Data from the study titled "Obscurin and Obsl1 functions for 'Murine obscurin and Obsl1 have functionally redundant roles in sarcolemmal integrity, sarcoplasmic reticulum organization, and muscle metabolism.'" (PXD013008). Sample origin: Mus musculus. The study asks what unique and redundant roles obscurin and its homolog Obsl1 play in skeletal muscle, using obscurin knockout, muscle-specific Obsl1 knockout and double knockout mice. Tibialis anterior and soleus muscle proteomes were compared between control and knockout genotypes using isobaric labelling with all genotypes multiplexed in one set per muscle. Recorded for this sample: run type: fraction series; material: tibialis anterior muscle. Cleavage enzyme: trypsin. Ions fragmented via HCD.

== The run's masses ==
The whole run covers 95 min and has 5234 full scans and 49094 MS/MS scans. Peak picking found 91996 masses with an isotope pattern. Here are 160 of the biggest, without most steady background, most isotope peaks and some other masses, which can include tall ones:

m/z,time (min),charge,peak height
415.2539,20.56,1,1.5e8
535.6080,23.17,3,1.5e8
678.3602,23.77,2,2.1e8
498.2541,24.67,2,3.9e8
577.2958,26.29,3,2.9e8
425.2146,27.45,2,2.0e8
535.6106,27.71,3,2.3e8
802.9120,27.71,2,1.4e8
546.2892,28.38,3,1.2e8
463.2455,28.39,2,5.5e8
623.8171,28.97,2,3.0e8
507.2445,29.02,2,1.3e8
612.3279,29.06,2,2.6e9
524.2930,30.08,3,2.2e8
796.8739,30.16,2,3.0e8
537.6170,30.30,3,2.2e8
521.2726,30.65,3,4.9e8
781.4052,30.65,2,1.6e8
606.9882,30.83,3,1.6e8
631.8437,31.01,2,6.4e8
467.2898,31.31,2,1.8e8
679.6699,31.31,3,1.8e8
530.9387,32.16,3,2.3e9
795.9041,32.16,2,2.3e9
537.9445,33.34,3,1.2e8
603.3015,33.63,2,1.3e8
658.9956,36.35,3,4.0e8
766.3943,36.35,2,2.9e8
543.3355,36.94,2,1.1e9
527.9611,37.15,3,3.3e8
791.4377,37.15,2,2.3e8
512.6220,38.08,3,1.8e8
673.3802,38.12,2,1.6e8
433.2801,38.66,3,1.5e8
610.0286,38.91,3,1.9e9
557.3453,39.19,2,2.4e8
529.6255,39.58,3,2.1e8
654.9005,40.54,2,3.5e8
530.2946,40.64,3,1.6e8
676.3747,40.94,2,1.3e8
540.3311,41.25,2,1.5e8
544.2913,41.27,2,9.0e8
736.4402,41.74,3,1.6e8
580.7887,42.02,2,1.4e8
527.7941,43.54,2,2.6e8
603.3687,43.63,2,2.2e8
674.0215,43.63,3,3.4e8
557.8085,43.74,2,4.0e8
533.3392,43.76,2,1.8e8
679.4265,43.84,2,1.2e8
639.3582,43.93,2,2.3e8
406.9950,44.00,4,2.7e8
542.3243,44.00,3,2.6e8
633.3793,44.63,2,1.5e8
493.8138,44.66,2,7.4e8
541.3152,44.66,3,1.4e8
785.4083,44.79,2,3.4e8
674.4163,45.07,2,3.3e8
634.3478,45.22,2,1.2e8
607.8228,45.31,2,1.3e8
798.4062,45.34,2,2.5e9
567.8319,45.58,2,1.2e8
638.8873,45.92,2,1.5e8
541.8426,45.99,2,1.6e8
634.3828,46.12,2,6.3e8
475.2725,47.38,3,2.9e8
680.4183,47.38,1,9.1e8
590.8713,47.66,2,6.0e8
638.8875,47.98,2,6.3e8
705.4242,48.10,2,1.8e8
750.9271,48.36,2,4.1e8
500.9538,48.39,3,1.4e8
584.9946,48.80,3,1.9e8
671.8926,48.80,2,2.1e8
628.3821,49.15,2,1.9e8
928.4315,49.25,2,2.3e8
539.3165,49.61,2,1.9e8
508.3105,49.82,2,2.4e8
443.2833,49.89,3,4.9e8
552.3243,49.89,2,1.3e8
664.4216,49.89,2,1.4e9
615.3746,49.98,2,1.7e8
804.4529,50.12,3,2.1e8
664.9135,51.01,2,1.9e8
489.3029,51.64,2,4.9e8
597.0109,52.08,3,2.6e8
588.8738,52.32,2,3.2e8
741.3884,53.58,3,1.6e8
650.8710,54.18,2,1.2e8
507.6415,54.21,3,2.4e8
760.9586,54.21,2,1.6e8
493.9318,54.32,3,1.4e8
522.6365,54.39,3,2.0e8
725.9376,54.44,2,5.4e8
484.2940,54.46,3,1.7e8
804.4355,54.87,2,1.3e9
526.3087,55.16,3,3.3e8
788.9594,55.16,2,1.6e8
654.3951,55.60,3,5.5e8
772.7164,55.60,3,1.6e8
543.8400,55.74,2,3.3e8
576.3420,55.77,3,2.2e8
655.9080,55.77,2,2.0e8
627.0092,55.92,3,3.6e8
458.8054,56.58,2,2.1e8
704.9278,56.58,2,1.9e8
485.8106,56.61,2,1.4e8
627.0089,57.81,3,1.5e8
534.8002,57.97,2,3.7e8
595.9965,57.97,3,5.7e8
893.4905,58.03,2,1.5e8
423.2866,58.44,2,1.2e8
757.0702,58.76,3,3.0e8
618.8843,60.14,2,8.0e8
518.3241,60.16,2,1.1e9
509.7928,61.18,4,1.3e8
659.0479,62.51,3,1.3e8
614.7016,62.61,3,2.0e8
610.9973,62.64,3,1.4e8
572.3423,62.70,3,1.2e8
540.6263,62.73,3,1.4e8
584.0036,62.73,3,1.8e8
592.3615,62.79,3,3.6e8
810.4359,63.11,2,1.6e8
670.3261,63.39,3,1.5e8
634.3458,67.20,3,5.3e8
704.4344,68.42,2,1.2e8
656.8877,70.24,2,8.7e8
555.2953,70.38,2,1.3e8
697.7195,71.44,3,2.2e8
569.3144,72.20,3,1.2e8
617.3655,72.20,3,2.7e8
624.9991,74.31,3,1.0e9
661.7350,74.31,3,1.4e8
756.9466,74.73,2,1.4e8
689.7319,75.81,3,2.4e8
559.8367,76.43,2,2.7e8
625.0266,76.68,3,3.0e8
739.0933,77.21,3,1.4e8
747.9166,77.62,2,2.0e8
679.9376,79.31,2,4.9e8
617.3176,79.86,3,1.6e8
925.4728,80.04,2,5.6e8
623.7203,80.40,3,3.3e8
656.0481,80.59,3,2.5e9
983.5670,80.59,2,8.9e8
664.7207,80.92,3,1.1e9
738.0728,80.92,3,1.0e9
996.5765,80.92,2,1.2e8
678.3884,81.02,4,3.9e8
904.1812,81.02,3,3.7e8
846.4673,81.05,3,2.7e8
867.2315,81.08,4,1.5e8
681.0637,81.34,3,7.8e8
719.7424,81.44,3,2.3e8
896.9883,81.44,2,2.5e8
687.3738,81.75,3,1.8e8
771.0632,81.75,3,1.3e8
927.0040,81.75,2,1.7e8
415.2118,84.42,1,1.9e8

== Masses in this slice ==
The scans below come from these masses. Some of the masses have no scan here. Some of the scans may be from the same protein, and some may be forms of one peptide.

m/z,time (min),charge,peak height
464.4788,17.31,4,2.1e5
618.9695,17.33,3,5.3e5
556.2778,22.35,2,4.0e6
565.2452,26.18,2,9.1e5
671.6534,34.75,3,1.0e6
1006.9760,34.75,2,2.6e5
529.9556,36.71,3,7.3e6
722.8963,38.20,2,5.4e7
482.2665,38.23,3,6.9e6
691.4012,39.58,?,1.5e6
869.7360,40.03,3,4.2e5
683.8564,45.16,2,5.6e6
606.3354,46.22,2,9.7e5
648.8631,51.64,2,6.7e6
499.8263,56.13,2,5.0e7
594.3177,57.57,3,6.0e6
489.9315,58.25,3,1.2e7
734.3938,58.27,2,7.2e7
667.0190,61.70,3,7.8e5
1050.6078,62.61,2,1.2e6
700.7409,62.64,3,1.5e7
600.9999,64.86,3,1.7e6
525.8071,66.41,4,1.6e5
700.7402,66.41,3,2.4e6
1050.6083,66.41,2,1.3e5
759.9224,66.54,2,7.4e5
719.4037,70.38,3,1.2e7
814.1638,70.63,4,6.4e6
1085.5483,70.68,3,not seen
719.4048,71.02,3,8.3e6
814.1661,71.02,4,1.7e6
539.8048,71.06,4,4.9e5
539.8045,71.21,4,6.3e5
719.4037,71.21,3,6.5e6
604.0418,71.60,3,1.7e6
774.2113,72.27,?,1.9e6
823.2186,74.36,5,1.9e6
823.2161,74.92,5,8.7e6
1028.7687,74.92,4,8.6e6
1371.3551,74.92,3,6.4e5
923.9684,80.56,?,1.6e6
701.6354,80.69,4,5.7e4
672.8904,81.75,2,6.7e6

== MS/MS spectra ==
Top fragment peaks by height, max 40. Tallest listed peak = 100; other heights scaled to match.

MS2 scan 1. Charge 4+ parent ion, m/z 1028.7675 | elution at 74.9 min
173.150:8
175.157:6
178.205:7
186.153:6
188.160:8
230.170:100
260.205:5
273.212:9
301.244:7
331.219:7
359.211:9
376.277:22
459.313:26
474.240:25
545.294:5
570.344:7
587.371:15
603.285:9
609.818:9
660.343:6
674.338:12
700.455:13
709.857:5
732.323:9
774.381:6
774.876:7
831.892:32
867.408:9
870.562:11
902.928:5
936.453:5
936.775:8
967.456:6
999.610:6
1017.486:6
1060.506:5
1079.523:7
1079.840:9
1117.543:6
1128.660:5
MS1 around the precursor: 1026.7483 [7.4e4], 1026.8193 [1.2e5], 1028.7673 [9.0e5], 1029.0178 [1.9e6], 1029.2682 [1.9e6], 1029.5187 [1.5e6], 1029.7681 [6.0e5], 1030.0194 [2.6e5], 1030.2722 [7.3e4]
Top candidate: [TMT6plex]-EDEEK[TMT6plex]EEAEDAAEEEK[TMT6plex]EELEEGLLQM[Oxidation]K[TMT6plex]
Confidence: firm
Source protein: Ryanodine receptor 1 (Ryr1, E9PZQ0)
Annotated peaks: 376.277 -> y1; 359.211 -> b1; 474.240 -> b2; 603.285 -> b3; 732.323 -> b4; 545.294 -> b5 2+; 609.818 -> b6 2+; 674.338 -> b7 2+; 709.857 -> b8 2+; 774.381 -> b9 2+; 831.892 -> b10 2+; 867.408 -> b11 2+; 902.928 -> b12 2+; 967.456 -> b13 2+; 936.453 -> b18 3+; 459.313 -> y2-CH4SO; 587.371 -> y3-CH4SO; 700.455 -> y4-CH4SO; 870.562 -> y6-CH4SO; 999.610 -> y7-CH4SO; 331.219 -> a1; 230.170 -> cleaved tag; 774.876 -> b9 2+ isotope

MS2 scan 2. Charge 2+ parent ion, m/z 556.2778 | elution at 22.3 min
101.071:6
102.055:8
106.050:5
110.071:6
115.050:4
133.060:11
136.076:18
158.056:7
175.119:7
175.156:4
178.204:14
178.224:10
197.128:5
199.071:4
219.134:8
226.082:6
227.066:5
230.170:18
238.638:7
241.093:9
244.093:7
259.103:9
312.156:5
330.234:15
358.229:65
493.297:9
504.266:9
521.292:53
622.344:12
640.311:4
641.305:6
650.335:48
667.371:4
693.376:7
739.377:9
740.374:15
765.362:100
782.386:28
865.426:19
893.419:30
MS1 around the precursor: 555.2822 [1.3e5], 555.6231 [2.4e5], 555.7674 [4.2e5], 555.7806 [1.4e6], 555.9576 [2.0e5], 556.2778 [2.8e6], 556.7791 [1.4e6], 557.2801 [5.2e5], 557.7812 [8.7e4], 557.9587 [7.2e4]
Top candidate: [TMT6plex]-QYEDQLS
Confidence: firm
Source protein: Ryanodine receptor 1 (Ryr1, E9PZQ0)
Annotated peaks: 106.050 -> y1; 219.134 -> y2; 358.229 -> b1; 521.292 -> b2; 650.335 -> b3; 765.362 -> b4; 893.419 -> b5; 504.266 -> b2-NH3; 330.234 -> a1; 493.297 -> a2; 622.344 -> a3; 865.426 -> a5; 244.093 -> internal DQ; 101.071 -> imm. Q; 102.055 -> imm. E; 136.076 -> imm. Y; 230.170 -> cleaved tag

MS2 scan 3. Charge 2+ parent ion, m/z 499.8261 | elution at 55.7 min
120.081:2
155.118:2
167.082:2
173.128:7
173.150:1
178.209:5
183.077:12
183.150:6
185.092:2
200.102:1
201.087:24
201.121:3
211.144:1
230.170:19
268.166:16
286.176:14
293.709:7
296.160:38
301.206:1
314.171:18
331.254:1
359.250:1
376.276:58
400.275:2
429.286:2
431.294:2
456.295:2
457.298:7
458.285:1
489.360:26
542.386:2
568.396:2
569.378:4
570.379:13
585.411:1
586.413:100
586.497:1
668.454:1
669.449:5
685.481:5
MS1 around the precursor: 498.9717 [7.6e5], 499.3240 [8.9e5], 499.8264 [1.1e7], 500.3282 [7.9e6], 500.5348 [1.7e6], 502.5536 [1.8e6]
Top candidate: [Acetyl]-ASLVPLK[TMT6plex]
Confidence: firm
Source protein: ATP synthase F(0) complex subunit f, mitochondrial (Atp5mf, P56135)
Annotated peaks: 376.276 -> y1; 489.360 -> y2; 586.413 -> y3; 685.481 -> y4; 201.087 -> b2; 314.171 -> b3; 359.250 -> y1-NH3; 668.454 -> y4-NH3; 183.077 -> b2-H2O; 296.160 -> b3-H2O; 286.176 -> a3; 183.150 -> internal PL-CO; 211.144 -> internal PL; 230.170 -> cleaved tag

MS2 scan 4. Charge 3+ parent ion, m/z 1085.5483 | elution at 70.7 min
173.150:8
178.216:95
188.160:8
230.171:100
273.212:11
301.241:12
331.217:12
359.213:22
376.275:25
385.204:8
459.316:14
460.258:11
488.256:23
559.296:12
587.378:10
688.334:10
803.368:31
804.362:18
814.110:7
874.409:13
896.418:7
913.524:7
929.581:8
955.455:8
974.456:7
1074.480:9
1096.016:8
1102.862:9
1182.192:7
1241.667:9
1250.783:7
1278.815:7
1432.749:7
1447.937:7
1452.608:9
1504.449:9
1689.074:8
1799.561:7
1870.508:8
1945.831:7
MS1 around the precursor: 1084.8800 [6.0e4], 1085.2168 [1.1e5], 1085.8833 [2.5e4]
Top candidate: [TMT6plex]-EEAEDAAEEEK[TMT6plex]EELEEGLLQM[Oxidation]K[TMT6plex] selected as M+2
Confidence: good
Source protein: Ryanodine receptor 1 (Ryr1, E9PZQ0)
Annotated peaks: 376.275 -> y1; 359.213 -> b1; 488.256 -> b2; 559.296 -> b3; 688.334 -> b4; 803.368 -> b5; 874.409 -> b6; 1074.480 -> b8; 974.456 -> b13 2+; 459.316 -> y2-CH4SO; 331.217 -> a1; 460.258 -> a2; 230.171 -> cleaved tag

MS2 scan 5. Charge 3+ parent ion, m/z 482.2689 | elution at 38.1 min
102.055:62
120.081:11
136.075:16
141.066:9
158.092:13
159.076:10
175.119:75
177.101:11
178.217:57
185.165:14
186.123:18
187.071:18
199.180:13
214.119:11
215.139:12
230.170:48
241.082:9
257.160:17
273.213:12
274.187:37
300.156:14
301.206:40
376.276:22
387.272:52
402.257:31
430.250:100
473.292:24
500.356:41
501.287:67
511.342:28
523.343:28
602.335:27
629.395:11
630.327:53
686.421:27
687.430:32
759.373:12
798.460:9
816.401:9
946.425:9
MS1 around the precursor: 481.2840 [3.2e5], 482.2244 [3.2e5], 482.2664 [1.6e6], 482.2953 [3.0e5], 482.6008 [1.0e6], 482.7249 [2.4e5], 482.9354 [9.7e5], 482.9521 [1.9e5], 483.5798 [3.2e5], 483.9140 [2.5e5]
Top candidate: [TMT6plex]-AEAEEGELLVR
Confidence: firm
Source protein: Ryanodine receptor 1 (Ryr1, E9PZQ0)
Annotated peaks: 175.119 -> y1; 274.187 -> y2; 387.272 -> y3; 500.356 -> y4; 629.395 -> y5; 686.421 -> y6; 301.206 -> b1; 430.250 -> b2; 501.287 -> b3; 630.327 -> b4; 759.373 -> b5; 816.401 -> b6; 158.092 -> y1-NH3; 257.160 -> y2-NH3; 273.213 -> a1; 402.257 -> a2; 473.292 -> a3; 602.335 -> a4; 159.076 -> internal EG-CO; 187.071 -> internal EG; 300.156 -> internal GEL; 102.055 -> imm. E; 230.170 -> cleaved tag

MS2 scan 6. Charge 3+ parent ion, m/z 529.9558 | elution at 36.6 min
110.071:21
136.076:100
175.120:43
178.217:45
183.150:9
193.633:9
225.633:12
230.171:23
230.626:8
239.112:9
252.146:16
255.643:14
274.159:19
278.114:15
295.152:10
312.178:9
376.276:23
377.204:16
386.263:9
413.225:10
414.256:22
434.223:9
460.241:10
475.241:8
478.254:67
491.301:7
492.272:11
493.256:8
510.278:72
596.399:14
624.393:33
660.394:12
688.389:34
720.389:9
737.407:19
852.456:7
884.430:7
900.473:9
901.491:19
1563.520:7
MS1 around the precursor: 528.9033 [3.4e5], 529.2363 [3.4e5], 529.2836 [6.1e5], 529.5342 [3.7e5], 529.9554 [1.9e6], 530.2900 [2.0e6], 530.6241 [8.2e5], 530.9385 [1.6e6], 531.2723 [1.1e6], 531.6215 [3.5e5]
Top candidate: [TMT6plex]-M[Oxidation]TPLYNLPTHR
Confidence: firm
Source protein: Ryanodine receptor 1 (Ryr1, E9PZQ0)
Annotated peaks: 175.120 -> y1; 312.178 -> y2; 413.225 -> y3; 510.278 -> y4; 255.643 -> y4 2+; 737.407 -> y6; 900.473 -> y7; 377.204 -> b1; 478.254 -> b2; 688.389 -> b4; 295.152 -> y2-NH3; 492.272 -> y4-H2O; 493.256 -> y4-NH3; 720.389 -> y6-NH3; 414.256 -> b2-CH4SO; 460.241 -> b2-H2O; 624.393 -> b4-CH4SO; 660.394 -> a4; 239.112 -> internal TH; 278.114 -> internal YN; 110.071 -> imm. H; 136.076 -> imm. Y; 230.171 -> cleaved tag

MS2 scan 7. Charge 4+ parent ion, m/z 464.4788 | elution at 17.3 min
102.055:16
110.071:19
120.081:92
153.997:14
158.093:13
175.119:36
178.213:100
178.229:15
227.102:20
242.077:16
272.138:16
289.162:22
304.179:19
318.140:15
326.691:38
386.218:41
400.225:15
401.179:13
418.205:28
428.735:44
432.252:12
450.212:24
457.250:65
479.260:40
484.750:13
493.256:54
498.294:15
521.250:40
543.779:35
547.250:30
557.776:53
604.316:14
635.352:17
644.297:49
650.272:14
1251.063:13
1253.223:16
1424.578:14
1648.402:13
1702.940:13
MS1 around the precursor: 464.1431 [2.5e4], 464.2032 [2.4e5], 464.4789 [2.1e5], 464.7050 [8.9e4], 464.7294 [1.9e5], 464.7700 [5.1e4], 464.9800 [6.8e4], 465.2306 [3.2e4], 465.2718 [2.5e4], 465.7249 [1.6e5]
Top candidate: [TMT6plex]-REHFGEEPPEENR
Confidence: firm
Source protein: Ryanodine receptor 1 (Ryr1, E9PZQ0)
Annotated peaks: 175.119 -> y1; 289.162 -> y2; 418.205 -> y3; 547.250 -> y4; 644.297 -> y5; 326.691 -> b3 2+; 400.225 -> b4 2+; 428.735 -> b5 2+; 493.256 -> b6 2+; 557.776 -> b7 2+; 158.093 -> y1-NH3; 272.138 -> y2-NH3; 401.179 -> y3-NH3; 635.352 -> b3-NH3; 227.102 -> internal EP; 102.055 -> imm. E; 110.071 -> imm. H; 120.081 -> imm. F

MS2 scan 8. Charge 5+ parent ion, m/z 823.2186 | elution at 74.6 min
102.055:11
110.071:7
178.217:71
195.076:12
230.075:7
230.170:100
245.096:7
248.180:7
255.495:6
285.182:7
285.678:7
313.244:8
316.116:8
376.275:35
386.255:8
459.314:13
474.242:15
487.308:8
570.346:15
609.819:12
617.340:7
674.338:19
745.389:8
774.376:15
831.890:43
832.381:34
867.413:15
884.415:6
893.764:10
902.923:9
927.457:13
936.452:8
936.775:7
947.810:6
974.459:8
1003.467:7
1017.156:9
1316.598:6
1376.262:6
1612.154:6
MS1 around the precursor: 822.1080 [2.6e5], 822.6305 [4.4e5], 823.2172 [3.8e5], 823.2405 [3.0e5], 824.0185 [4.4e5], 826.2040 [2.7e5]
Same neutral mass as scan 1, in a different charge state and at about the same time. The peaks in common include scan 1's b6 2+, b7 2+, b9 2+, b10 2+, b11 2+, b12 2+, b18 3+ and y1.
Top candidate: [TMT6plex]-EDEEK[TMT6plex]EEAEDAAEEEK[TMT6plex]EELEEGLLQM[Oxidation]K[TMT6plex]
Confidence: good
Source protein: Ryanodine receptor 1 (Ryr1, E9PZQ0)
Annotated peaks: 376.275 -> y1; 474.242 -> b2; 609.819 -> b6 2+; 674.338 -> b7 2+; 774.376 -> b9 2+; 831.890 -> b10 2+; 867.413 -> b11 2+; 902.923 -> b12 2+; 936.452 -> b18 3+; 1017.156 -> b20 3+; 459.314 -> y2-CH4SO; 316.116 -> internal AED; 745.389 -> internal EEK[TMT6plex]E; 102.055 -> imm. E; 230.170 -> cleaved tag

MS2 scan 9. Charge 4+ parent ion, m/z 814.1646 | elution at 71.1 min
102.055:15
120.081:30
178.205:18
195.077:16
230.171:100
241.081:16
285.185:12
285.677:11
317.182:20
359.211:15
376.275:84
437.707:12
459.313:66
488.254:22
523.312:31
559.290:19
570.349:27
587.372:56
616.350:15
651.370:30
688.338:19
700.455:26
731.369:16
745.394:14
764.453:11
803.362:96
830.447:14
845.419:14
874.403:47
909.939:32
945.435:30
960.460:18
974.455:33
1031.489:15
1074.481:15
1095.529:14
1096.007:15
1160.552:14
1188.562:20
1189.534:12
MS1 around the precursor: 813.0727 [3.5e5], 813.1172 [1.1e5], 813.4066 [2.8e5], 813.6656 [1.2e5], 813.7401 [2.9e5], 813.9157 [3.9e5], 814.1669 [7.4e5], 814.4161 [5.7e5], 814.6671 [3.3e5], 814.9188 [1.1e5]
Top candidate: [TMT6plex]-EEAEDAAEEEK[TMT6plex]EELEEGLLQM[Oxidation]K[TMT6plex] selected as M+1
Confidence: firm
Source protein: Ryanodine receptor 1 (Ryr1, E9PZQ0)
Annotated peaks: 376.275 -> y1; 523.312 -> y2; 651.370 -> y3; 764.453 -> y4; 359.211 -> b1; 488.254 -> b2; 559.290 -> b3; 688.338 -> b4; 803.362 -> b5; 874.403 -> b6; 945.435 -> b7; 1074.481 -> b8; 845.419 -> b11 2+; 909.939 -> b12 2+; 974.455 -> b13 2+; 1095.529 -> b15 2+; 1188.562 -> b17 2+; 459.313 -> y2-CH4SO; 587.372 -> y3-CH4SO; 700.455 -> y4-CH4SO; 616.350 -> internal EEK[TMT6plex]; 745.394 -> internal EEEK[TMT6plex]; 102.055 -> imm. E; 230.171 -> cleaved tag

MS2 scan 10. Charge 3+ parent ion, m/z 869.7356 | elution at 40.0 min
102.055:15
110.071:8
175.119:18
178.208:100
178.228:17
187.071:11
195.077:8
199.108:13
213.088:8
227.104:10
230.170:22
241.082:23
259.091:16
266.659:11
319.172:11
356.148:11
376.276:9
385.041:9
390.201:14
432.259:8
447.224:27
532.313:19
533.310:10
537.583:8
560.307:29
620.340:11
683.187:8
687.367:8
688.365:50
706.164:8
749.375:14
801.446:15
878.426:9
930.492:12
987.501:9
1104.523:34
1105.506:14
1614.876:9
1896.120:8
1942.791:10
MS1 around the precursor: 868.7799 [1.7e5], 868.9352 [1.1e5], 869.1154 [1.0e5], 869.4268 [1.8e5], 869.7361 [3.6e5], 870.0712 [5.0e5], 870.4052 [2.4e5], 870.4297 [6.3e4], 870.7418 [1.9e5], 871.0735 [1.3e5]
Top candidate: [TMT6plex]-C[Carbamidomethyl]GIQLEGEEEEPEEESTLGSR
Confidence: firm
Source protein: Ryanodine receptor 1 (Ryr1, E9PZQ0)
Annotated peaks: 175.119 -> y1; 319.172 -> y3; 432.259 -> y4; 533.310 -> y5; 620.340 -> y6; 749.375 -> y7; 878.426 -> y8; 1104.523 -> y10; 390.201 -> b1; 447.224 -> b2; 560.307 -> b3; 688.365 -> b4; 801.446 -> b5; 930.492 -> b6; 987.501 -> b7; 532.313 -> a3; 187.071 -> internal EG; 199.108 -> internal EP-CO; 227.104 -> internal EP; 241.082 -> internal EE-H2O; 259.091 -> internal EE; 356.148 -> internal EEP; 102.055 -> imm. E; 230.170 -> cleaved tag

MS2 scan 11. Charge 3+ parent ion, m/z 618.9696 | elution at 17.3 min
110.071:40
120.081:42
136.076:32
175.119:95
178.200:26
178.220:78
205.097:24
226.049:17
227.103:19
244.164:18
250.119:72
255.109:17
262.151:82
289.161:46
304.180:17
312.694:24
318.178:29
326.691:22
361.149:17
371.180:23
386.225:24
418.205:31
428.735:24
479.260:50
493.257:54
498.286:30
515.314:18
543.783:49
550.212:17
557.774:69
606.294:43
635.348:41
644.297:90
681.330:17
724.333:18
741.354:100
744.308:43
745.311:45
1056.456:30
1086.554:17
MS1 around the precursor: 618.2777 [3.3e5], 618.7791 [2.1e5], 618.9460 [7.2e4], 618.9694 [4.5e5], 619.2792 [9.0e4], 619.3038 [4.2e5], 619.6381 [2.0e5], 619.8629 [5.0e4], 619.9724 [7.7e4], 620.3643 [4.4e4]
Same neutral mass as scan 7, in a different charge state and at about the same time. Recurring here: scan 7's b3 2+, b5 2+, b6 2+, b7 2+, y1, y2, y3 and y5.
Top candidate: [TMT6plex]-REHFGEEPPEENR
Confidence: firm
Source protein: Ryanodine receptor 1 (Ryr1, E9PZQ0)
Annotated peaks: 175.119 -> y1; 289.161 -> y2; 418.205 -> y3; 644.297 -> y5; 741.354 -> y6; 371.180 -> y6 2+; 1056.456 -> y9; 515.314 -> b2; 326.691 -> b3 2+; 428.735 -> b5 2+; 493.257 -> b6 2+; 557.774 -> b7 2+; 724.333 -> y6-NH3; 498.286 -> b2-NH3; 635.348 -> b3-NH3; 318.178 -> b3-NH3 2+; 205.097 -> internal FG; 227.103 -> internal EP; 110.071 -> imm. H; 120.081 -> imm. F

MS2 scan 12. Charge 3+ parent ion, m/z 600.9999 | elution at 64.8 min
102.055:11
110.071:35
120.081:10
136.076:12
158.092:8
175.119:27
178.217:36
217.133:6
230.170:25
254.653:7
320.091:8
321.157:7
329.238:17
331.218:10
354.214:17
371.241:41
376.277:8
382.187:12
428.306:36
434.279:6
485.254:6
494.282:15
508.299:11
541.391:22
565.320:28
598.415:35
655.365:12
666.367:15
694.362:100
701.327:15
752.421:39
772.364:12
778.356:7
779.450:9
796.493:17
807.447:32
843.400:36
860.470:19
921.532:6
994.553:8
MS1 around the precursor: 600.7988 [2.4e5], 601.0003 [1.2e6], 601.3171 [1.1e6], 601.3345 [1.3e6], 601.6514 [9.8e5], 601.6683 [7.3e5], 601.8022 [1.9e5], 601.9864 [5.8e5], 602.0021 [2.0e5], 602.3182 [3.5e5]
Top candidate: [TMT6plex]-TYAEILEPFHPVR
Confidence: firm
Source protein: NADH dehydrogenase [ubiquinone] 1 subunit C2 (Ndufc2, Q9CQ54)
Annotated peaks: 175.119 -> y1; 371.241 -> y3; 508.299 -> y4; 254.653 -> y4 2+; 655.365 -> y5; 752.421 -> y6; 994.553 -> y8; 331.218 -> b1; 494.282 -> b2; 565.320 -> b3; 694.362 -> b4; 807.447 -> b5; 158.092 -> y1-NH3; 354.214 -> y3-NH3; 666.367 -> a4; 779.450 -> a5; 382.187 -> internal PFH; 102.055 -> imm. E; 110.071 -> imm. H; 120.081 -> imm. F; 136.076 -> imm. Y; 230.170 -> cleaved tag
Further peaks fit a co-eluting peptide: [TMT6plex]-VVIGM[Oxidation]DVAASEFYR, 3+, precursor 601.32. Ions: 428.306 -> b2; 485.254 -> y3; 541.391 -> b3; 598.415 -> b4; 701.327 -> y5; 772.364 -> y6; 843.400 -> y7; 860.470 -> b6

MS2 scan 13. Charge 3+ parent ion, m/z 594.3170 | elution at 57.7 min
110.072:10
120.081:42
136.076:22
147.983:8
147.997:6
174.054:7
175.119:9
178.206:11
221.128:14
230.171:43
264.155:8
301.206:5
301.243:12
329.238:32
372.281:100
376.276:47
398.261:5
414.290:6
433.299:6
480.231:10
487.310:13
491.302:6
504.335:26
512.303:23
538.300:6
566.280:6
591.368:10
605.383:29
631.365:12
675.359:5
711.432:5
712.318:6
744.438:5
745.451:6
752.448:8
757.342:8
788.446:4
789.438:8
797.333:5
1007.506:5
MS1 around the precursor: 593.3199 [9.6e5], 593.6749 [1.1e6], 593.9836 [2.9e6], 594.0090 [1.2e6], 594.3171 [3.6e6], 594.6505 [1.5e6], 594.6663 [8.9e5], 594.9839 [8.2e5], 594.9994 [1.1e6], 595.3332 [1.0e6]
Top candidate: [TMT6plex]-AIMVDSM[Oxidation]LHTVYR
Confidence: tentative
Not ruled out: [TMT6plex]-AIM[Oxidation]VDSMLHTVYR (tentative)
The peaks do not settle the modification site.
Source protein: Ryanodine receptor 1 (Ryr1, E9PZQ0)
Annotated peaks, taking the likeliest candidate: 175.119 -> y1; 538.300 -> y4; 675.359 -> y5; 788.446 -> y6; 301.206 -> b1; 414.290 -> b2; 110.072 -> imm. H; 136.076 -> imm. Y; 230.171 -> cleaved tag

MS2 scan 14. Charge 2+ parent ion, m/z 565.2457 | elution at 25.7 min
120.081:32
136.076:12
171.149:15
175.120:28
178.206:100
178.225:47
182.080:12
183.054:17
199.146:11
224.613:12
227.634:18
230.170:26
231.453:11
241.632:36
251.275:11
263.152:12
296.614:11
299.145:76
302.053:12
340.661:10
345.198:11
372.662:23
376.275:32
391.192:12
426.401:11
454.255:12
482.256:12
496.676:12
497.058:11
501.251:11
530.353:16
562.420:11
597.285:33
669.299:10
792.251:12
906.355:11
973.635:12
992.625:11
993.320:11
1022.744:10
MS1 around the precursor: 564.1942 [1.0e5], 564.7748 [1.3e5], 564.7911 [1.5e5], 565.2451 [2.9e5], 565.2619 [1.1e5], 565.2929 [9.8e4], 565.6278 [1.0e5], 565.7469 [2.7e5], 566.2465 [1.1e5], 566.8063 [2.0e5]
Top candidate: [TMT6plex]-DHDM[Oxidation]FGY
Confidence: fair
Source protein: NADH dehydrogenase [ubiquinone] 1 subunit C2 (Ndufc2, Q9CQ54), if the peptide is right
Annotated peaks: 182.080 -> y1; 345.198 -> b1; 482.256 -> b2; 597.285 -> b3; 372.662 -> b4 2+; 454.255 -> a2; 120.081 -> imm. F; 136.076 -> imm. Y; 230.170 -> cleaved tag

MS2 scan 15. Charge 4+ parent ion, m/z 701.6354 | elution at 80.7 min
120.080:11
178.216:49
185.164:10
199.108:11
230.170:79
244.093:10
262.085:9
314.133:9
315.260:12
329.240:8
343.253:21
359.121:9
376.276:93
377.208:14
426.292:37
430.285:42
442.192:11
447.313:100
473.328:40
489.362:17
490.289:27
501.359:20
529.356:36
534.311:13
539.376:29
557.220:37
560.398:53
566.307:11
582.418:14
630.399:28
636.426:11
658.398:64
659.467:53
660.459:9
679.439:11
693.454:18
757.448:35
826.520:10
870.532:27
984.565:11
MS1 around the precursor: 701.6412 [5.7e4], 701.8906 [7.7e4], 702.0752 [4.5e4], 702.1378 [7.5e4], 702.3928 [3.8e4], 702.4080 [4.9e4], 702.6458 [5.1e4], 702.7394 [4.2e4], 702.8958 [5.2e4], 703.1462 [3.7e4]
Top candidate: [TMT6plex]-M[Oxidation]LPIGLNM[Oxidation]C[Carbamidomethyl]APTDQDLIVLAK[TMT6plex]
Confidence: good
Source protein: Ryanodine receptor 1 (Ryr1, E9PZQ0)
Annotated peaks: 376.276 -> y1; 447.313 -> y2; 560.398 -> y3; 659.467 -> y4; 377.208 -> b1; 490.289 -> b2; 757.448 -> b5; 870.532 -> b6; 430.285 -> y2-NH3; 426.292 -> b2-CH4SO; 636.426 -> b4-CH4SO; 693.454 -> b5-CH4SO; 199.108 -> internal PT; 244.093 -> internal DQ; 262.085 -> internal NM[Oxidation]; 314.133 -> internal PTD; 359.121 -> internal DQD; 442.192 -> internal PTDQ; 557.220 -> internal PTDQD; 230.170 -> cleaved tag

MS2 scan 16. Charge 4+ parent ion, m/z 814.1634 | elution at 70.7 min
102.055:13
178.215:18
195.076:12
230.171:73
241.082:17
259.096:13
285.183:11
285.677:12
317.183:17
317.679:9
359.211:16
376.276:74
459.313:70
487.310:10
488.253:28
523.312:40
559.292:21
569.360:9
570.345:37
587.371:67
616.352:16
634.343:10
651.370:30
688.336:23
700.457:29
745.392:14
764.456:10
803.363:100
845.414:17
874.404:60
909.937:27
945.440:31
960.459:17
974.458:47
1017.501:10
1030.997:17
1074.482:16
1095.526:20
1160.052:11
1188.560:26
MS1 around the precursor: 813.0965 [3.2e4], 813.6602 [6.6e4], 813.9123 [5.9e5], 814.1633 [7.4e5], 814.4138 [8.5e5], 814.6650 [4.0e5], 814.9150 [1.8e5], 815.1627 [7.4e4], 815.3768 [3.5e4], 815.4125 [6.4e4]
Top candidate: [TMT6plex]-EEAEDAAEEEK[TMT6plex]EELEEGLLQM[Oxidation]K[TMT6plex] selected as M+1
Confidence: firm
Source protein: Ryanodine receptor 1 (Ryr1, E9PZQ0)
Annotated peaks: 376.276 -> y1; 523.312 -> y2; 651.370 -> y3; 764.456 -> y4; 359.211 -> b1; 488.253 -> b2; 559.292 -> b3; 688.336 -> b4; 803.363 -> b5; 874.404 -> b6; 945.440 -> b7; 1074.482 -> b8; 845.414 -> b11 2+; 909.937 -> b12 2+; 974.458 -> b13 2+; 1030.997 -> b14 2+; 1095.526 -> b15 2+; 1160.052 -> b16 2+; 1188.560 -> b17 2+; 459.313 -> y2-CH4SO; 587.371 -> y3-CH4SO; 634.343 -> y3-NH3; 317.679 -> y3-NH3 2+; 700.457 -> y4-CH4SO; 487.310 -> internal EK[TMT6plex]; 616.352 -> internal EEK[TMT6plex]; 745.392 -> internal EEEK[TMT6plex]; 102.055 -> imm. E; 230.171 -> cleaved tag

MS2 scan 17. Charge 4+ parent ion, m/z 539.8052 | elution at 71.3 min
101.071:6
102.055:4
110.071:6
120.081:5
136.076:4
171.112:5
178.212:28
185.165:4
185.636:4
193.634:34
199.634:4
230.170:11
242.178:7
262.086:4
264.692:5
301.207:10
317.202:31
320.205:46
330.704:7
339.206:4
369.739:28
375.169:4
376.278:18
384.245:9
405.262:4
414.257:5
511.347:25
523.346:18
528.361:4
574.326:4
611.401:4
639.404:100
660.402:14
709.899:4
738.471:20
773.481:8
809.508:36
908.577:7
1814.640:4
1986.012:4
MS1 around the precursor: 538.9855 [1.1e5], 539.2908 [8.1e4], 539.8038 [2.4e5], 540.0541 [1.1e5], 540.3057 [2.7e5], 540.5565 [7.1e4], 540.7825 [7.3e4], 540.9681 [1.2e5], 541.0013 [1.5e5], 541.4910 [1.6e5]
Top candidate: [TMT6plex]-SPPQEQINM[Oxidation]LLHFK[TMT6plex]
Confidence: firm
Source protein: Ryanodine receptor 1 (Ryr1, E9PZQ0)
Annotated peaks: 376.278 -> y1; 523.346 -> y2; 660.402 -> y3; 330.704 -> y3 2+; 773.481 -> y4; 574.326 -> y7 2+; 317.202 -> b1; 414.257 -> b2; 375.169 -> internal INM[Oxidation]; 101.071 -> imm. Q; 102.055 -> imm. E; 110.071 -> imm. H; 120.081 -> imm. F; 230.170 -> cleaved tag

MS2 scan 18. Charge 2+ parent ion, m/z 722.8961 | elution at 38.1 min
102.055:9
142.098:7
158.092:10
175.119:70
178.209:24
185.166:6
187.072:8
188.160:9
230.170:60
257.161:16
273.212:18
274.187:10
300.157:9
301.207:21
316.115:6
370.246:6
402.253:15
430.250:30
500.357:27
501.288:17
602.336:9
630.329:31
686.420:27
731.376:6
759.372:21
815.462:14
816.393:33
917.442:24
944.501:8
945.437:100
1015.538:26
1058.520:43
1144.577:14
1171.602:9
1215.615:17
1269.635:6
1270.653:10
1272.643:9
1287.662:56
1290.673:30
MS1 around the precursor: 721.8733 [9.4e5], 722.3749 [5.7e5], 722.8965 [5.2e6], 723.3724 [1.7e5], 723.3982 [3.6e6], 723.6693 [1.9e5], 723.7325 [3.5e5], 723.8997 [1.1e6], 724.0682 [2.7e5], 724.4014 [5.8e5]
The same neutral mass as scan 5, at another charge and at about the same time. Shared peaks include that scan's b3, b4, b5, b6, y1, y2, y4 and y6.
Top candidate: [TMT6plex]-AEAEEGELLVR
Confidence: firm
Source protein: Ryanodine receptor 1 (Ryr1, E9PZQ0)
Annotated peaks: 175.119 -> y1; 274.187 -> y2; 500.357 -> y4; 686.420 -> y6; 815.462 -> y7; 944.501 -> y8; 1015.538 -> y9; 1144.577 -> y10; 301.207 -> b1; 430.250 -> b2; 501.288 -> b3; 630.329 -> b4; 759.372 -> b5; 816.393 -> b6; 945.437 -> b7; 1058.520 -> b8; 1171.602 -> b9; 158.092 -> y1-NH3; 257.161 -> y2-NH3; 370.246 -> y3-NH3; 273.212 -> a1; 402.253 -> a2; 602.336 -> a4; 731.376 -> a5; 917.442 -> a7; 187.072 -> internal EG; 300.157 -> internal GEL; 316.115 -> internal EEG; 102.055 -> imm. E; 230.170 -> cleaved tag

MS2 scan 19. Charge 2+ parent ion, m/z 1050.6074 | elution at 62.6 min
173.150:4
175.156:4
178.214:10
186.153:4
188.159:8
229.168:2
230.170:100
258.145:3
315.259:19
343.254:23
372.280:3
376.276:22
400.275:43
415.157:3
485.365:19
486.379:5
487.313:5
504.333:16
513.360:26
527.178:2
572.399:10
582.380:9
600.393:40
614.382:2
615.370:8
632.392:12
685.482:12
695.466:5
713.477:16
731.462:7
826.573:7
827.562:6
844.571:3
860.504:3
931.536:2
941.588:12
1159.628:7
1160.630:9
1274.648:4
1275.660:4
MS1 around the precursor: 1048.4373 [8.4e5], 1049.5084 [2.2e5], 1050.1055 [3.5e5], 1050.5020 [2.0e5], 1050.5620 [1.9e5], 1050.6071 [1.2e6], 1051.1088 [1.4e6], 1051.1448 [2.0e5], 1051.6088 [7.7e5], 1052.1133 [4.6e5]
Top candidate: [TMT6plex]-LGISILN[Deamidated]GGNAEVQQK[TMT6plex]
Confidence: firm
Source protein: Ryanodine receptor 1 (Ryr1, E9PZQ0)
Annotated peaks: 376.276 -> y1; 504.333 -> y2; 632.392 -> y3; 731.462 -> y4; 860.504 -> y5; 931.536 -> y6; 1159.628 -> y9; 1274.648 -> y10; 343.254 -> b1; 400.275 -> b2; 513.360 -> b3; 600.393 -> b4; 713.477 -> b5; 941.588 -> b7; 487.313 -> y2-NH3; 614.382 -> y3-H2O; 615.370 -> y3-NH3; 582.380 -> b4-H2O; 695.466 -> b5-H2O; 315.259 -> a1; 372.280 -> a2; 485.365 -> a3; 572.399 -> a4; 685.482 -> a5; 258.145 -> internal GIS; 230.170 -> cleaved tag; 1160.630 -> y9 isotope; 1275.660 -> y10 isotope

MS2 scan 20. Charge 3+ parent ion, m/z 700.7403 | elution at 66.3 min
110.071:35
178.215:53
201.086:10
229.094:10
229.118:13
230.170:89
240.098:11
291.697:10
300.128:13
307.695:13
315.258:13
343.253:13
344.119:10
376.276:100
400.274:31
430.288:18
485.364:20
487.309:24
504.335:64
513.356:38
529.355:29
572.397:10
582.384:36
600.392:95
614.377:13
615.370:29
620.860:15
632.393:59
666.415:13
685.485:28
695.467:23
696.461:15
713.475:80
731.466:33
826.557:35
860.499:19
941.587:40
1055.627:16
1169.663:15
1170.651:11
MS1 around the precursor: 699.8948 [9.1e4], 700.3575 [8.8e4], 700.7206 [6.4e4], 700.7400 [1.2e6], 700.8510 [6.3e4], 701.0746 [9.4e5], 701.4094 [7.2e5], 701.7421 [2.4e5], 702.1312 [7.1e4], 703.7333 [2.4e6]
The same neutral mass as scan 19, at another charge, but 4 min later. The peaks in common include scan 19's b4, b5, b7, y1, y2, y3, y4 and y5.
Top candidate: [TMT6plex]-LGISILN[Deamidated]GGNAEVQQK[TMT6plex]
Confidence: firm
Source protein: Ryanodine receptor 1 (Ryr1, E9PZQ0)
Annotated peaks: 376.276 -> y1; 504.335 -> y2; 632.393 -> y3; 731.466 -> y4; 860.499 -> y5; 343.253 -> b1; 400.274 -> b2; 513.356 -> b3; 600.392 -> b4; 713.475 -> b5; 826.557 -> b6; 941.587 -> b7; 1055.627 -> b9; 1169.663 -> b10; 487.309 -> y2-NH3; 614.377 -> y3-H2O; 615.370 -> y3-NH3; 582.384 -> b4-H2O; 695.467 -> b5-H2O; 315.258 -> a1; 485.364 -> a3; 572.397 -> a4; 201.086 -> internal AE; 229.094 -> internal GGN; 229.118 -> internal LN[Deamidated]; 300.128 -> internal GGNA; 344.119 -> internal N[Deamidated]GGN; 230.170 -> cleaved tag

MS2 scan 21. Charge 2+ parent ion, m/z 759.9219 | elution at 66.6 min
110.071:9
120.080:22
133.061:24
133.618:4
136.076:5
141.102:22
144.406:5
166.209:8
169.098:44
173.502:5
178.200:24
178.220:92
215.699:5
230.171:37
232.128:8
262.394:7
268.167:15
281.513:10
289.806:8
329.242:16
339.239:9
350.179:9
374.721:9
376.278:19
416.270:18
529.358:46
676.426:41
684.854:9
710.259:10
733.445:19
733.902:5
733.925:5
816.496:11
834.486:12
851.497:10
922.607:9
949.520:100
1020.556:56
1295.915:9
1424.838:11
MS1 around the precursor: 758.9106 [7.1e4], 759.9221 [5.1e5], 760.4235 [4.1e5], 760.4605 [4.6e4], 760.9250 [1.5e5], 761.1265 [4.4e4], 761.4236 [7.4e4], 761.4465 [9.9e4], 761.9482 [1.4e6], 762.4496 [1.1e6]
Top candidate: [TMT6plex]-VSLFGTDAPAVVN
Confidence: firm
Source protein: Ryanodine receptor 1 (Ryr1, E9PZQ0)
Annotated peaks: 133.061 -> y1; 232.128 -> y2; 329.242 -> b1; 416.270 -> b2; 529.358 -> b3; 676.426 -> b4; 733.445 -> b5; 834.486 -> b6; 949.520 -> b7; 1020.556 -> b8; 141.102 -> internal AP-CO; 169.098 -> internal AP; 268.167 -> internal PAV; 120.080 -> imm. F; 230.171 -> cleaved tag

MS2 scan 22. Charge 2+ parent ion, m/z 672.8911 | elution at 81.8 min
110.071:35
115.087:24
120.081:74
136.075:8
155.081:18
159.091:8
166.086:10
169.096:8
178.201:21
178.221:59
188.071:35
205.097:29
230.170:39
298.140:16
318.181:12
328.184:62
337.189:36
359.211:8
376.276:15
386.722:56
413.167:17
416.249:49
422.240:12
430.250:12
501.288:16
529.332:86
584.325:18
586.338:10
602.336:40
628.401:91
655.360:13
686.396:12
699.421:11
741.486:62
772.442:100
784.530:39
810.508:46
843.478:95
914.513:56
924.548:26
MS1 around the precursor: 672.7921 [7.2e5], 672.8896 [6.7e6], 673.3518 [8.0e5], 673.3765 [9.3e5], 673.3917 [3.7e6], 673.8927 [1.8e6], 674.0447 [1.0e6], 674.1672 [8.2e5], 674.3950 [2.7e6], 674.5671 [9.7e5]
Top candidate: [TMT6plex]-EAATAVAALLW
Confidence: firm
Source protein: Ryanodine receptor 1 (Ryr1, E9PZQ0)
Annotated peaks: 205.097 -> y1; 318.181 -> y2; 359.211 -> b1; 430.250 -> b2; 501.288 -> b3; 602.336 -> b4; 772.442 -> b6; 843.478 -> b7; 914.513 -> b8; 584.325 -> b4-H2O; 655.360 -> b5-H2O; 159.091 -> imm. W; 230.170 -> cleaved tag

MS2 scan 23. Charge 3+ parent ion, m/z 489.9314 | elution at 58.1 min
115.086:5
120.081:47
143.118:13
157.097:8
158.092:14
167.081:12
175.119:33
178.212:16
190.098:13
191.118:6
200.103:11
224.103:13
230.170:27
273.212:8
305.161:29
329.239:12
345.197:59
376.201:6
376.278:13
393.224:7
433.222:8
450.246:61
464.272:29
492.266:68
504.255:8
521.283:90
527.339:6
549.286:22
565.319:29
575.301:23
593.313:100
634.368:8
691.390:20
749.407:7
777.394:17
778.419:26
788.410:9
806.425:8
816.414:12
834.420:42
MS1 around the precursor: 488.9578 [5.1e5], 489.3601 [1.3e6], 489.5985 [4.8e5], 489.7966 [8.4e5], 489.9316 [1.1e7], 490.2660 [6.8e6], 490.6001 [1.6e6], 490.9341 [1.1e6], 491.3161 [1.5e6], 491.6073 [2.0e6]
Top candidate: [TMT6plex]-DFTPSGIAGAFR
Confidence: firm
Source protein: ATP synthase F(0) complex subunit f, mitochondrial (Atp5mf, P56135)
Annotated peaks: 175.119 -> y1; 393.224 -> y3; 450.246 -> y4; 521.283 -> y5; 634.368 -> y6; 691.390 -> y7; 778.419 -> y8; 345.197 -> b1; 492.266 -> b2; 593.313 -> b3; 777.394 -> b5; 834.420 -> b6; 158.092 -> y1-NH3; 305.161 -> y2-NH3; 376.201 -> y3-NH3; 433.222 -> y4-NH3; 504.255 -> y5-NH3; 575.301 -> b3-H2O; 816.414 -> b6-H2O; 464.272 -> a2; 565.319 -> a3; 749.407 -> a5; 806.425 -> a6; 200.103 -> internal AGA; 120.081 -> imm. F; 230.170 -> cleaved tag

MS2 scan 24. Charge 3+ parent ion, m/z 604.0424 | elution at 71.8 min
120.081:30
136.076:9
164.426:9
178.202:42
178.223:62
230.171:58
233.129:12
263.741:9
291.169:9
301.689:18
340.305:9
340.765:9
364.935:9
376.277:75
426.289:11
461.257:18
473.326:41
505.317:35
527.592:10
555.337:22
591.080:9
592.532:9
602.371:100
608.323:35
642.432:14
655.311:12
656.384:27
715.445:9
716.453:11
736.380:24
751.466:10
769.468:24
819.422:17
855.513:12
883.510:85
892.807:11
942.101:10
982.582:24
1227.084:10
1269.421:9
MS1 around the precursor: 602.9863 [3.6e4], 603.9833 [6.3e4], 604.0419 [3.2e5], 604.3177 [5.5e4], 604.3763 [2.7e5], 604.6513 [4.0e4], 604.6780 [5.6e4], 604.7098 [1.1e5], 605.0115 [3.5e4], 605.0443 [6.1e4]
Top candidate: [TMT6plex]-PVETLNVIIPEK[TMT6plex]
Confidence: firm
Source protein: Ryanodine receptor 1 (Ryr1, E9PZQ0)
Annotated peaks: 376.277 -> y1; 505.317 -> y2; 602.371 -> y3; 301.689 -> y3 2+; 715.445 -> y4; 426.289 -> b2; 555.337 -> b3; 656.384 -> b4; 769.468 -> b5; 883.510 -> b6; 982.582 -> b7; 751.466 -> b5-H2O; 855.513 -> a6; 230.171 -> cleaved tag

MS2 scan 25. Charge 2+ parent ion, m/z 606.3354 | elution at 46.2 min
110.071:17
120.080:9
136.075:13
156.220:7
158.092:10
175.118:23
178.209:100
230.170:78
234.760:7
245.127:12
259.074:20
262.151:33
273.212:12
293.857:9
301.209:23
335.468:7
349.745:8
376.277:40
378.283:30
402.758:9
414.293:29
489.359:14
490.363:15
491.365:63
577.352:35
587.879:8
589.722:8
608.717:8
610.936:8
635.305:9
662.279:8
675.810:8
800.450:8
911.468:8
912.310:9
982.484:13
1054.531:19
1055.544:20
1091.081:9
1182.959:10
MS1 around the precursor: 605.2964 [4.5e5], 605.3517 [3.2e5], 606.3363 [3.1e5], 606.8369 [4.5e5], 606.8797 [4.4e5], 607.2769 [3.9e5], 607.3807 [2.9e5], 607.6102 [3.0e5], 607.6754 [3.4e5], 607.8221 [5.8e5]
Top candidate: [TMT6plex]-ALYPFESR
Confidence: firm
Source protein: Intersectin-1 (Itsn1, Q9Z0R4)
Annotated peaks: 175.118 -> y1; 262.151 -> y2; 635.305 -> y5; 911.468 -> y7; 301.209 -> b1; 414.293 -> b2; 577.352 -> b3; 158.092 -> y1-NH3; 245.127 -> y2-NH3; 273.212 -> a1; 120.080 -> imm. F; 136.075 -> imm. Y; 230.170 -> cleaved tag

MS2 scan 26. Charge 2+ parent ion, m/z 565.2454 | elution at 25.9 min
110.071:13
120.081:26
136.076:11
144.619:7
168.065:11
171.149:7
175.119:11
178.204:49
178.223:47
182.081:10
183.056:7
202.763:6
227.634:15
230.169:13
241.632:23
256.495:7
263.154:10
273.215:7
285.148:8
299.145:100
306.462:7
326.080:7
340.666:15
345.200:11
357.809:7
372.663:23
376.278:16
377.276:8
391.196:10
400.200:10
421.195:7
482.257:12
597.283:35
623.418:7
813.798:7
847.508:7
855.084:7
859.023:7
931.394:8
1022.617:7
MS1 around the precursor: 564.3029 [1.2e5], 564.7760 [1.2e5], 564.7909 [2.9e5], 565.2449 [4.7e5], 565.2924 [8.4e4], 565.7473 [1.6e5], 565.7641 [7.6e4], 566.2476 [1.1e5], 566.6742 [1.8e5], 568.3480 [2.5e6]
Top candidate: [TMT6plex]-DHDM[Oxidation]FGY
Confidence: firm
Source protein: NADH dehydrogenase [ubiquinone] 1 subunit C2 (Ndufc2, Q9CQ54)
Annotated peaks: 182.081 -> y1; 345.200 -> b1; 482.257 -> b2; 597.283 -> b3; 372.663 -> b4 2+; 110.071 -> imm. H; 120.081 -> imm. F; 136.076 -> imm. Y; 230.169 -> cleaved tag

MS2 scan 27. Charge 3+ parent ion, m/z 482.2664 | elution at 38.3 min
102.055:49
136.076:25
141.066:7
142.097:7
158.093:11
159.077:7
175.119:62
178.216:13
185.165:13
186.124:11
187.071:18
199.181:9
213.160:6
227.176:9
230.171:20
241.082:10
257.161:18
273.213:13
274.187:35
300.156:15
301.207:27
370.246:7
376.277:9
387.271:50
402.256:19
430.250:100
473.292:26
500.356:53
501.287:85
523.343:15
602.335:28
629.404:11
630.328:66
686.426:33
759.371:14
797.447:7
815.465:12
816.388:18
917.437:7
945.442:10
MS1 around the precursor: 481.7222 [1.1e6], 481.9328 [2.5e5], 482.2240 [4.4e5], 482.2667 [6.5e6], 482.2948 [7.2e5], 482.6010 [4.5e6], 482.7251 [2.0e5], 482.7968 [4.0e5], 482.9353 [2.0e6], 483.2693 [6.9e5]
Same neutral mass as scan 18, at another charge and at about the same time. The peaks in common include scan 18's b5, b6, b7, y1, y2, y4, y6 and y7.
Top candidate: [TMT6plex]-AEAEEGELLVR
Confidence: firm
Source protein: Ryanodine receptor 1 (Ryr1, E9PZQ0)
Annotated peaks: 175.119 -> y1; 274.187 -> y2; 387.271 -> y3; 500.356 -> y4; 629.404 -> y5; 686.426 -> y6; 815.465 -> y7; 301.207 -> b1; 430.250 -> b2; 501.287 -> b3; 630.328 -> b4; 759.371 -> b5; 816.388 -> b6; 945.442 -> b7; 158.093 -> y1-NH3; 257.161 -> y2-NH3; 370.246 -> y3-NH3; 797.447 -> y7-H2O; 273.213 -> a1; 402.256 -> a2; 473.292 -> a3; 602.335 -> a4; 917.437 -> a7; 159.077 -> internal EG-CO; 185.165 -> internal LV-CO; 187.071 -> internal EG; 199.181 -> internal LL-CO; 213.160 -> internal LV; 227.176 -> internal LL; 300.156 -> internal GEL; 102.055 -> imm. E; 230.171 -> cleaved tag

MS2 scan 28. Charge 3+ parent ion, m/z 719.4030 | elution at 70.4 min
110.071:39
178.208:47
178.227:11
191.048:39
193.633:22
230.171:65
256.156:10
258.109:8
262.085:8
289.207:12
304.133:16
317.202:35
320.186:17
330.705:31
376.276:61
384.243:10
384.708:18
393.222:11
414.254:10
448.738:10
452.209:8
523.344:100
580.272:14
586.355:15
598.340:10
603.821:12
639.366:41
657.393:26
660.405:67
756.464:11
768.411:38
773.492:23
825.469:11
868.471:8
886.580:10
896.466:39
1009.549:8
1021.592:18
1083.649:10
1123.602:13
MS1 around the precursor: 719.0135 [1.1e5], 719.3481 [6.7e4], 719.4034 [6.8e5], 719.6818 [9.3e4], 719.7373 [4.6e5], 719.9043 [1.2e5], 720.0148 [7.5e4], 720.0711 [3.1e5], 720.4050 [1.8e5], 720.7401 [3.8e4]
Same neutral mass as scan 17, at another charge. Recurring here: that scan's b1, b2, y1, y2, y3, y3 2+ and y4.
Top candidate: [TMT6plex]-SPPQEQINM[Oxidation]LLHFK[TMT6plex]
Confidence: firm
Source protein: Ryanodine receptor 1 (Ryr1, E9PZQ0)
Annotated peaks: 376.276 -> y1; 523.344 -> y2; 660.405 -> y3; 330.705 -> y3 2+; 773.492 -> y4; 886.580 -> y5; 317.202 -> b1; 414.254 -> b2; 639.366 -> b4; 768.411 -> b5; 896.466 -> b6; 1009.549 -> b7; 1123.602 -> b8; 756.464 -> y4-NH3; 1083.649 -> y7-CH4SO; 289.207 -> a1; 868.471 -> a6; 258.109 -> internal QE; 262.085 -> internal NM[Oxidation]; 580.272 -> internal PPQEQ; 110.071 -> imm. H; 230.171 -> cleaved tag

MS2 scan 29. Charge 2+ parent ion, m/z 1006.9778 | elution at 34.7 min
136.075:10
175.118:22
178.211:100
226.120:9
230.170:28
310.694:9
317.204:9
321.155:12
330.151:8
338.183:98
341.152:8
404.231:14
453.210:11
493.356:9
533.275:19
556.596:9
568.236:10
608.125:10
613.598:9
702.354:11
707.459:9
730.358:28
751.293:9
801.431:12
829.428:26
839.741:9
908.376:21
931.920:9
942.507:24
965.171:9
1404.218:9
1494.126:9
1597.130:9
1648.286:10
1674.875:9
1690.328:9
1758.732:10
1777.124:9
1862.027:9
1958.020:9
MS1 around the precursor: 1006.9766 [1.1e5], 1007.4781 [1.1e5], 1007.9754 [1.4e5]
Top candidate: [TMT6plex]-SSEM[Oxidation]NVLVPQDDDYR
Confidence: firm
Source protein: Adenylyl cyclase-associated protein 2 (Cap2, Q9CYT6)
Annotated peaks: 175.118 -> y1; 338.183 -> y2; 453.210 -> y3; 568.236 -> y4; 908.376 -> y7; 317.204 -> b1; 404.231 -> b2; 533.275 -> b3; 321.155 -> y2-NH3; 730.358 -> b5-CH4SO; 829.428 -> b6-CH4SO; 942.507 -> b7-CH4SO; 136.075 -> imm. Y; 230.170 -> cleaved tag

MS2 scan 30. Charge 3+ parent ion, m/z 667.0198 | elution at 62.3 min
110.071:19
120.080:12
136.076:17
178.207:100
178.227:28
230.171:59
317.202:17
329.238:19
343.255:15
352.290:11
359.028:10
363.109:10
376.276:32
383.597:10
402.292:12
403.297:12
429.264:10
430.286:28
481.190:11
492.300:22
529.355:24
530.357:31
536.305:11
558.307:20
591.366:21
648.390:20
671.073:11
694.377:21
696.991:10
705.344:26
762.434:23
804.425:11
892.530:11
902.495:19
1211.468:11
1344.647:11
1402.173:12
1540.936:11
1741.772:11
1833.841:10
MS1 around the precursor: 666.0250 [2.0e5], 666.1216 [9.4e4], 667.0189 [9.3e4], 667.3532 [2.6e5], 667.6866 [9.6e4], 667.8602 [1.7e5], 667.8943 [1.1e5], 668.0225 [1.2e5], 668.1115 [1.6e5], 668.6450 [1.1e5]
Top candidate: [TMT6plex]-GAAEM[Oxidation]VLQM[Oxidation]ISAC[Carbamidomethyl]K[TMT6plex]
Confidence: firm
Source protein: Ryanodine receptor 1 (Ryr1, E9PZQ0)
Annotated peaks: 376.276 -> y1; 536.305 -> y2; 694.377 -> y4; 429.264 -> b3; 558.307 -> b4; 705.344 -> b5; 230.171 -> cleaved tag

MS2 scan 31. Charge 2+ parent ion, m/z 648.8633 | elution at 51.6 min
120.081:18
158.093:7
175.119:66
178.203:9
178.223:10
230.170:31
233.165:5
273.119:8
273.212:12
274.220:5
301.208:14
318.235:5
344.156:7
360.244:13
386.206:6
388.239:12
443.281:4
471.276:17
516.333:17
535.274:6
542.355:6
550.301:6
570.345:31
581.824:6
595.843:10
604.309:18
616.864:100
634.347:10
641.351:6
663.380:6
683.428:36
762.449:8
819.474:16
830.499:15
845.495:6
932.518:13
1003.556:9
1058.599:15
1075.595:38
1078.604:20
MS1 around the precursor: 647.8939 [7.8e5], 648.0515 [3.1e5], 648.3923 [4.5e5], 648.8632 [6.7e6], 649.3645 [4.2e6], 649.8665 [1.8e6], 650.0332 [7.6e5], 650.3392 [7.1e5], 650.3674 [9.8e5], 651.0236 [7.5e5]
Top candidate: [TMT6plex]-ASM[Oxidation]VLFLDR
Confidence: firm
Source protein: Ryanodine receptor 1 (Ryr1, E9PZQ0)
Annotated peaks: 175.119 -> y1; 550.301 -> y4; 663.380 -> y5; 762.449 -> y6; 301.208 -> b1; 388.239 -> b2; 535.274 -> b3; 634.347 -> b4; 158.093 -> y1-NH3; 273.119 -> y2-NH3; 386.206 -> y3-NH3; 932.518 -> y8-CH4SO; 471.276 -> b3-CH4SO; 570.345 -> b4-CH4SO; 683.428 -> b5-CH4SO; 830.499 -> b6-CH4SO; 273.212 -> a1; 360.244 -> a2; 616.864 -> precursor-CH4SO 2+; 120.081 -> imm. F; 230.170 -> cleaved tag

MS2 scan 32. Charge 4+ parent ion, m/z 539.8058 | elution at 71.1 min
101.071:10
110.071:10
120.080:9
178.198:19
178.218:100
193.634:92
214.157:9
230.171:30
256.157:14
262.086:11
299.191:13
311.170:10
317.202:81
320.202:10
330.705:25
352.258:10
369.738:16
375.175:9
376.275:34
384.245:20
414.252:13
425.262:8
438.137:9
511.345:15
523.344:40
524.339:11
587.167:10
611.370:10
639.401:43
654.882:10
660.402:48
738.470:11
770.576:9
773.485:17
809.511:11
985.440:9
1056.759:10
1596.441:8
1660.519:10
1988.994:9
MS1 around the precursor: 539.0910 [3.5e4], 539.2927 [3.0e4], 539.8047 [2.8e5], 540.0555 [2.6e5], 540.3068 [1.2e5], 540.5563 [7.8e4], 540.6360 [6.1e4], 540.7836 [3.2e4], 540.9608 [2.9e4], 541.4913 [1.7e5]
The same precursor as scan 17 and at about the same time. The peaks in common include that scan's b1, b2, y1, y2, y3, y3 2+ and y4.
Top candidate: [TMT6plex]-SPPQEQINM[Oxidation]LLHFK[TMT6plex]
Confidence: good
Source protein: Ryanodine receptor 1 (Ryr1, E9PZQ0)
Annotated peaks: 376.275 -> y1; 523.344 -> y2; 660.402 -> y3; 330.705 -> y3 2+; 773.485 -> y4; 317.202 -> b1; 414.252 -> b2; 101.071 -> imm. Q; 110.071 -> imm. H; 120.080 -> imm. F; 230.171 -> cleaved tag

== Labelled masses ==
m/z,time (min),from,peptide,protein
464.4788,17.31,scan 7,[TMT6plex]-REHFGEEPPEENR,Ryr1
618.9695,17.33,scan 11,[TMT6plex]-REHFGEEPPEENR,Ryr1
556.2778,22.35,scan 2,[TMT6plex]-QYEDQLS,Ryr1
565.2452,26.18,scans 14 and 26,[TMT6plex]-DHDM[Oxidation]FGY,Ndufc2
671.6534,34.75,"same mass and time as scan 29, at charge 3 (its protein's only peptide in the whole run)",[TMT6plex]-SSEM[Oxidation]NVLVPQDDDYR,Cap2 (rests on one peptide)
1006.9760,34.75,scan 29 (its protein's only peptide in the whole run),[TMT6plex]-SSEM[Oxidation]NVLVPQDDDYR,Cap2 (rests on one peptide)
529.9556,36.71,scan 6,[TMT6plex]-M[Oxidation]TPLYNLPTHR,Ryr1
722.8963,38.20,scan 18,[TMT6plex]-AEAEEGELLVR,Ryr1
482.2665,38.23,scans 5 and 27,[TMT6plex]-AEAEEGELLVR,Ryr1
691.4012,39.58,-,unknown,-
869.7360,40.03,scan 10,[TMT6plex]-C[Carbamidomethyl]GIQLEGEEEEPEEESTLGSR,Ryr1
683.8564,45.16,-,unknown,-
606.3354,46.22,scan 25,[TMT6plex]-ALYPFESR,Itsn1
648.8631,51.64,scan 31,[TMT6plex]-ASM[Oxidation]VLFLDR,Ryr1
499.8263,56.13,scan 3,[Acetyl]-ASLVPLK[TMT6plex],Atp5mf
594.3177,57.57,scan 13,[TMT6plex]-AIMVDSM[Oxidation]LHTVYR (site uncertain),Ryr1
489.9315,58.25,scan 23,[TMT6plex]-DFTPSGIAGAFR,Atp5mf
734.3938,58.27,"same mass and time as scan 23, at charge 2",[TMT6plex]-DFTPSGIAGAFR,Atp5mf
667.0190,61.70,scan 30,[TMT6plex]-GAAEM[Oxidation]VLQM[Oxidation]ISAC[Carbamidomethyl]K[TMT6plex],Ryr1
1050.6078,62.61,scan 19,[TMT6plex]-LGISILN[Deamidated]GGNAEVQQK[TMT6plex],Ryr1
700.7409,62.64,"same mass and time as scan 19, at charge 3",[TMT6plex]-LGISILN[Deamidated]GGNAEVQQK[TMT6plex],Ryr1
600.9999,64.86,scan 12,[TMT6plex]-TYAEILEPFHPVR,Ndufc2
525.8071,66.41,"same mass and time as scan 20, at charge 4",[TMT6plex]-LGISILN[Deamidated]GGNAEVQQK[TMT6plex],Ryr1
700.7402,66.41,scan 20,[TMT6plex]-LGISILN[Deamidated]GGNAEVQQK[TMT6plex],Ryr1
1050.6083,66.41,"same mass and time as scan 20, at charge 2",[TMT6plex]-LGISILN[Deamidated]GGNAEVQQK[TMT6plex],Ryr1
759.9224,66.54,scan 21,[TMT6plex]-VSLFGTDAPAVVN,Ryr1
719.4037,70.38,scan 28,[TMT6plex]-SPPQEQINM[Oxidation]LLHFK[TMT6plex],Ryr1
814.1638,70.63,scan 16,[TMT6plex]-EEAEDAAEEEK[TMT6plex]EELEEGLLQM[Oxidation]K[TMT6plex] selected as M+1,Ryr1
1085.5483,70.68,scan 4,[TMT6plex]-EEAEDAAEEEK[TMT6plex]EELEEGLLQM[Oxidation]K[TMT6plex] selected as M+2,Ryr1
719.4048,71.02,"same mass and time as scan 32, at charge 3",[TMT6plex]-SPPQEQINM[Oxidation]LLHFK[TMT6plex],Ryr1
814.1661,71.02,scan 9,[TMT6plex]-EEAEDAAEEEK[TMT6plex]EELEEGLLQM[Oxidation]K[TMT6plex] selected as M+1,Ryr1
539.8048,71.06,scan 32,[TMT6plex]-SPPQEQINM[Oxidation]LLHFK[TMT6plex],Ryr1
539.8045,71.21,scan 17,[TMT6plex]-SPPQEQINM[Oxidation]LLHFK[TMT6plex],Ryr1
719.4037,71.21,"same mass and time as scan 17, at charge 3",[TMT6plex]-SPPQEQINM[Oxidation]LLHFK[TMT6plex],Ryr1
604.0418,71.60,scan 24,[TMT6plex]-PVETLNVIIPEK[TMT6plex],Ryr1
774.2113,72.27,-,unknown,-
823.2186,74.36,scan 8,[TMT6plex]-EDEEK[TMT6plex]EEAEDAAEEEK[TMT6plex]EELEEGLLQM[Oxidation]K[TMT6plex],Ryr1
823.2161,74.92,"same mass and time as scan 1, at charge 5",[TMT6plex]-EDEEK[TMT6plex]EEAEDAAEEEK[TMT6plex]EELEEGLLQM[Oxidation]K[TMT6plex],Ryr1
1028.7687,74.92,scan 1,[TMT6plex]-EDEEK[TMT6plex]EEAEDAAEEEK[TMT6plex]EELEEGLLQM[Oxidation]K[TMT6plex],Ryr1
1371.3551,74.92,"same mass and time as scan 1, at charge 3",[TMT6plex]-EDEEK[TMT6plex]EEAEDAAEEEK[TMT6plex]EELEEGLLQM[Oxidation]K[TMT6plex],Ryr1
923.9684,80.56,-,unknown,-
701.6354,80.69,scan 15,[TMT6plex]-M[Oxidation]LPIGLNM[Oxidation]C[Carbamidomethyl]APTDQDLIVLAK[TMT6plex],Ryr1
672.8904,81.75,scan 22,[TMT6plex]-EAATAVAALLW,Ryr1

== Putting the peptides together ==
- Scans 1, 2, 4, 5, 6, 7, 8, 9, 10, 11, 13, 15, 16, 17, 18, 19, 20, 21, 22, 24, 27, 28, 30, 31 and 32: 16 peptides of Ryanodine receptor 1 (Ryr1, E9PZQ0). These scans cover residues 1905-1931, 2001-2014, 2043-2063, 2404-2416, 2501-2509, 2577-2589, 2740-2751, 3055-3067, 3386-3396, 3518-3538, 3639-3649, 3777-3790, 3803-3818, 4324-4334 and 5029-5035 of its 5035 residues.
- Scans 3 and 23: 2 peptides of ATP synthase F(0) complex subunit f, mitochondrial (Atp5mf, P56135). These scans cover residues 2-8 and 28-39 of its 88 residues.
- Scans 12 and 26: 2 peptides of NADH dehydrogenase [ubiquinone] 1 subunit C2 (Ndufc2, Q9CQ54). These scans cover residues 87-93 and 108-120 of its 120 residues. Scan 14 may belong here too.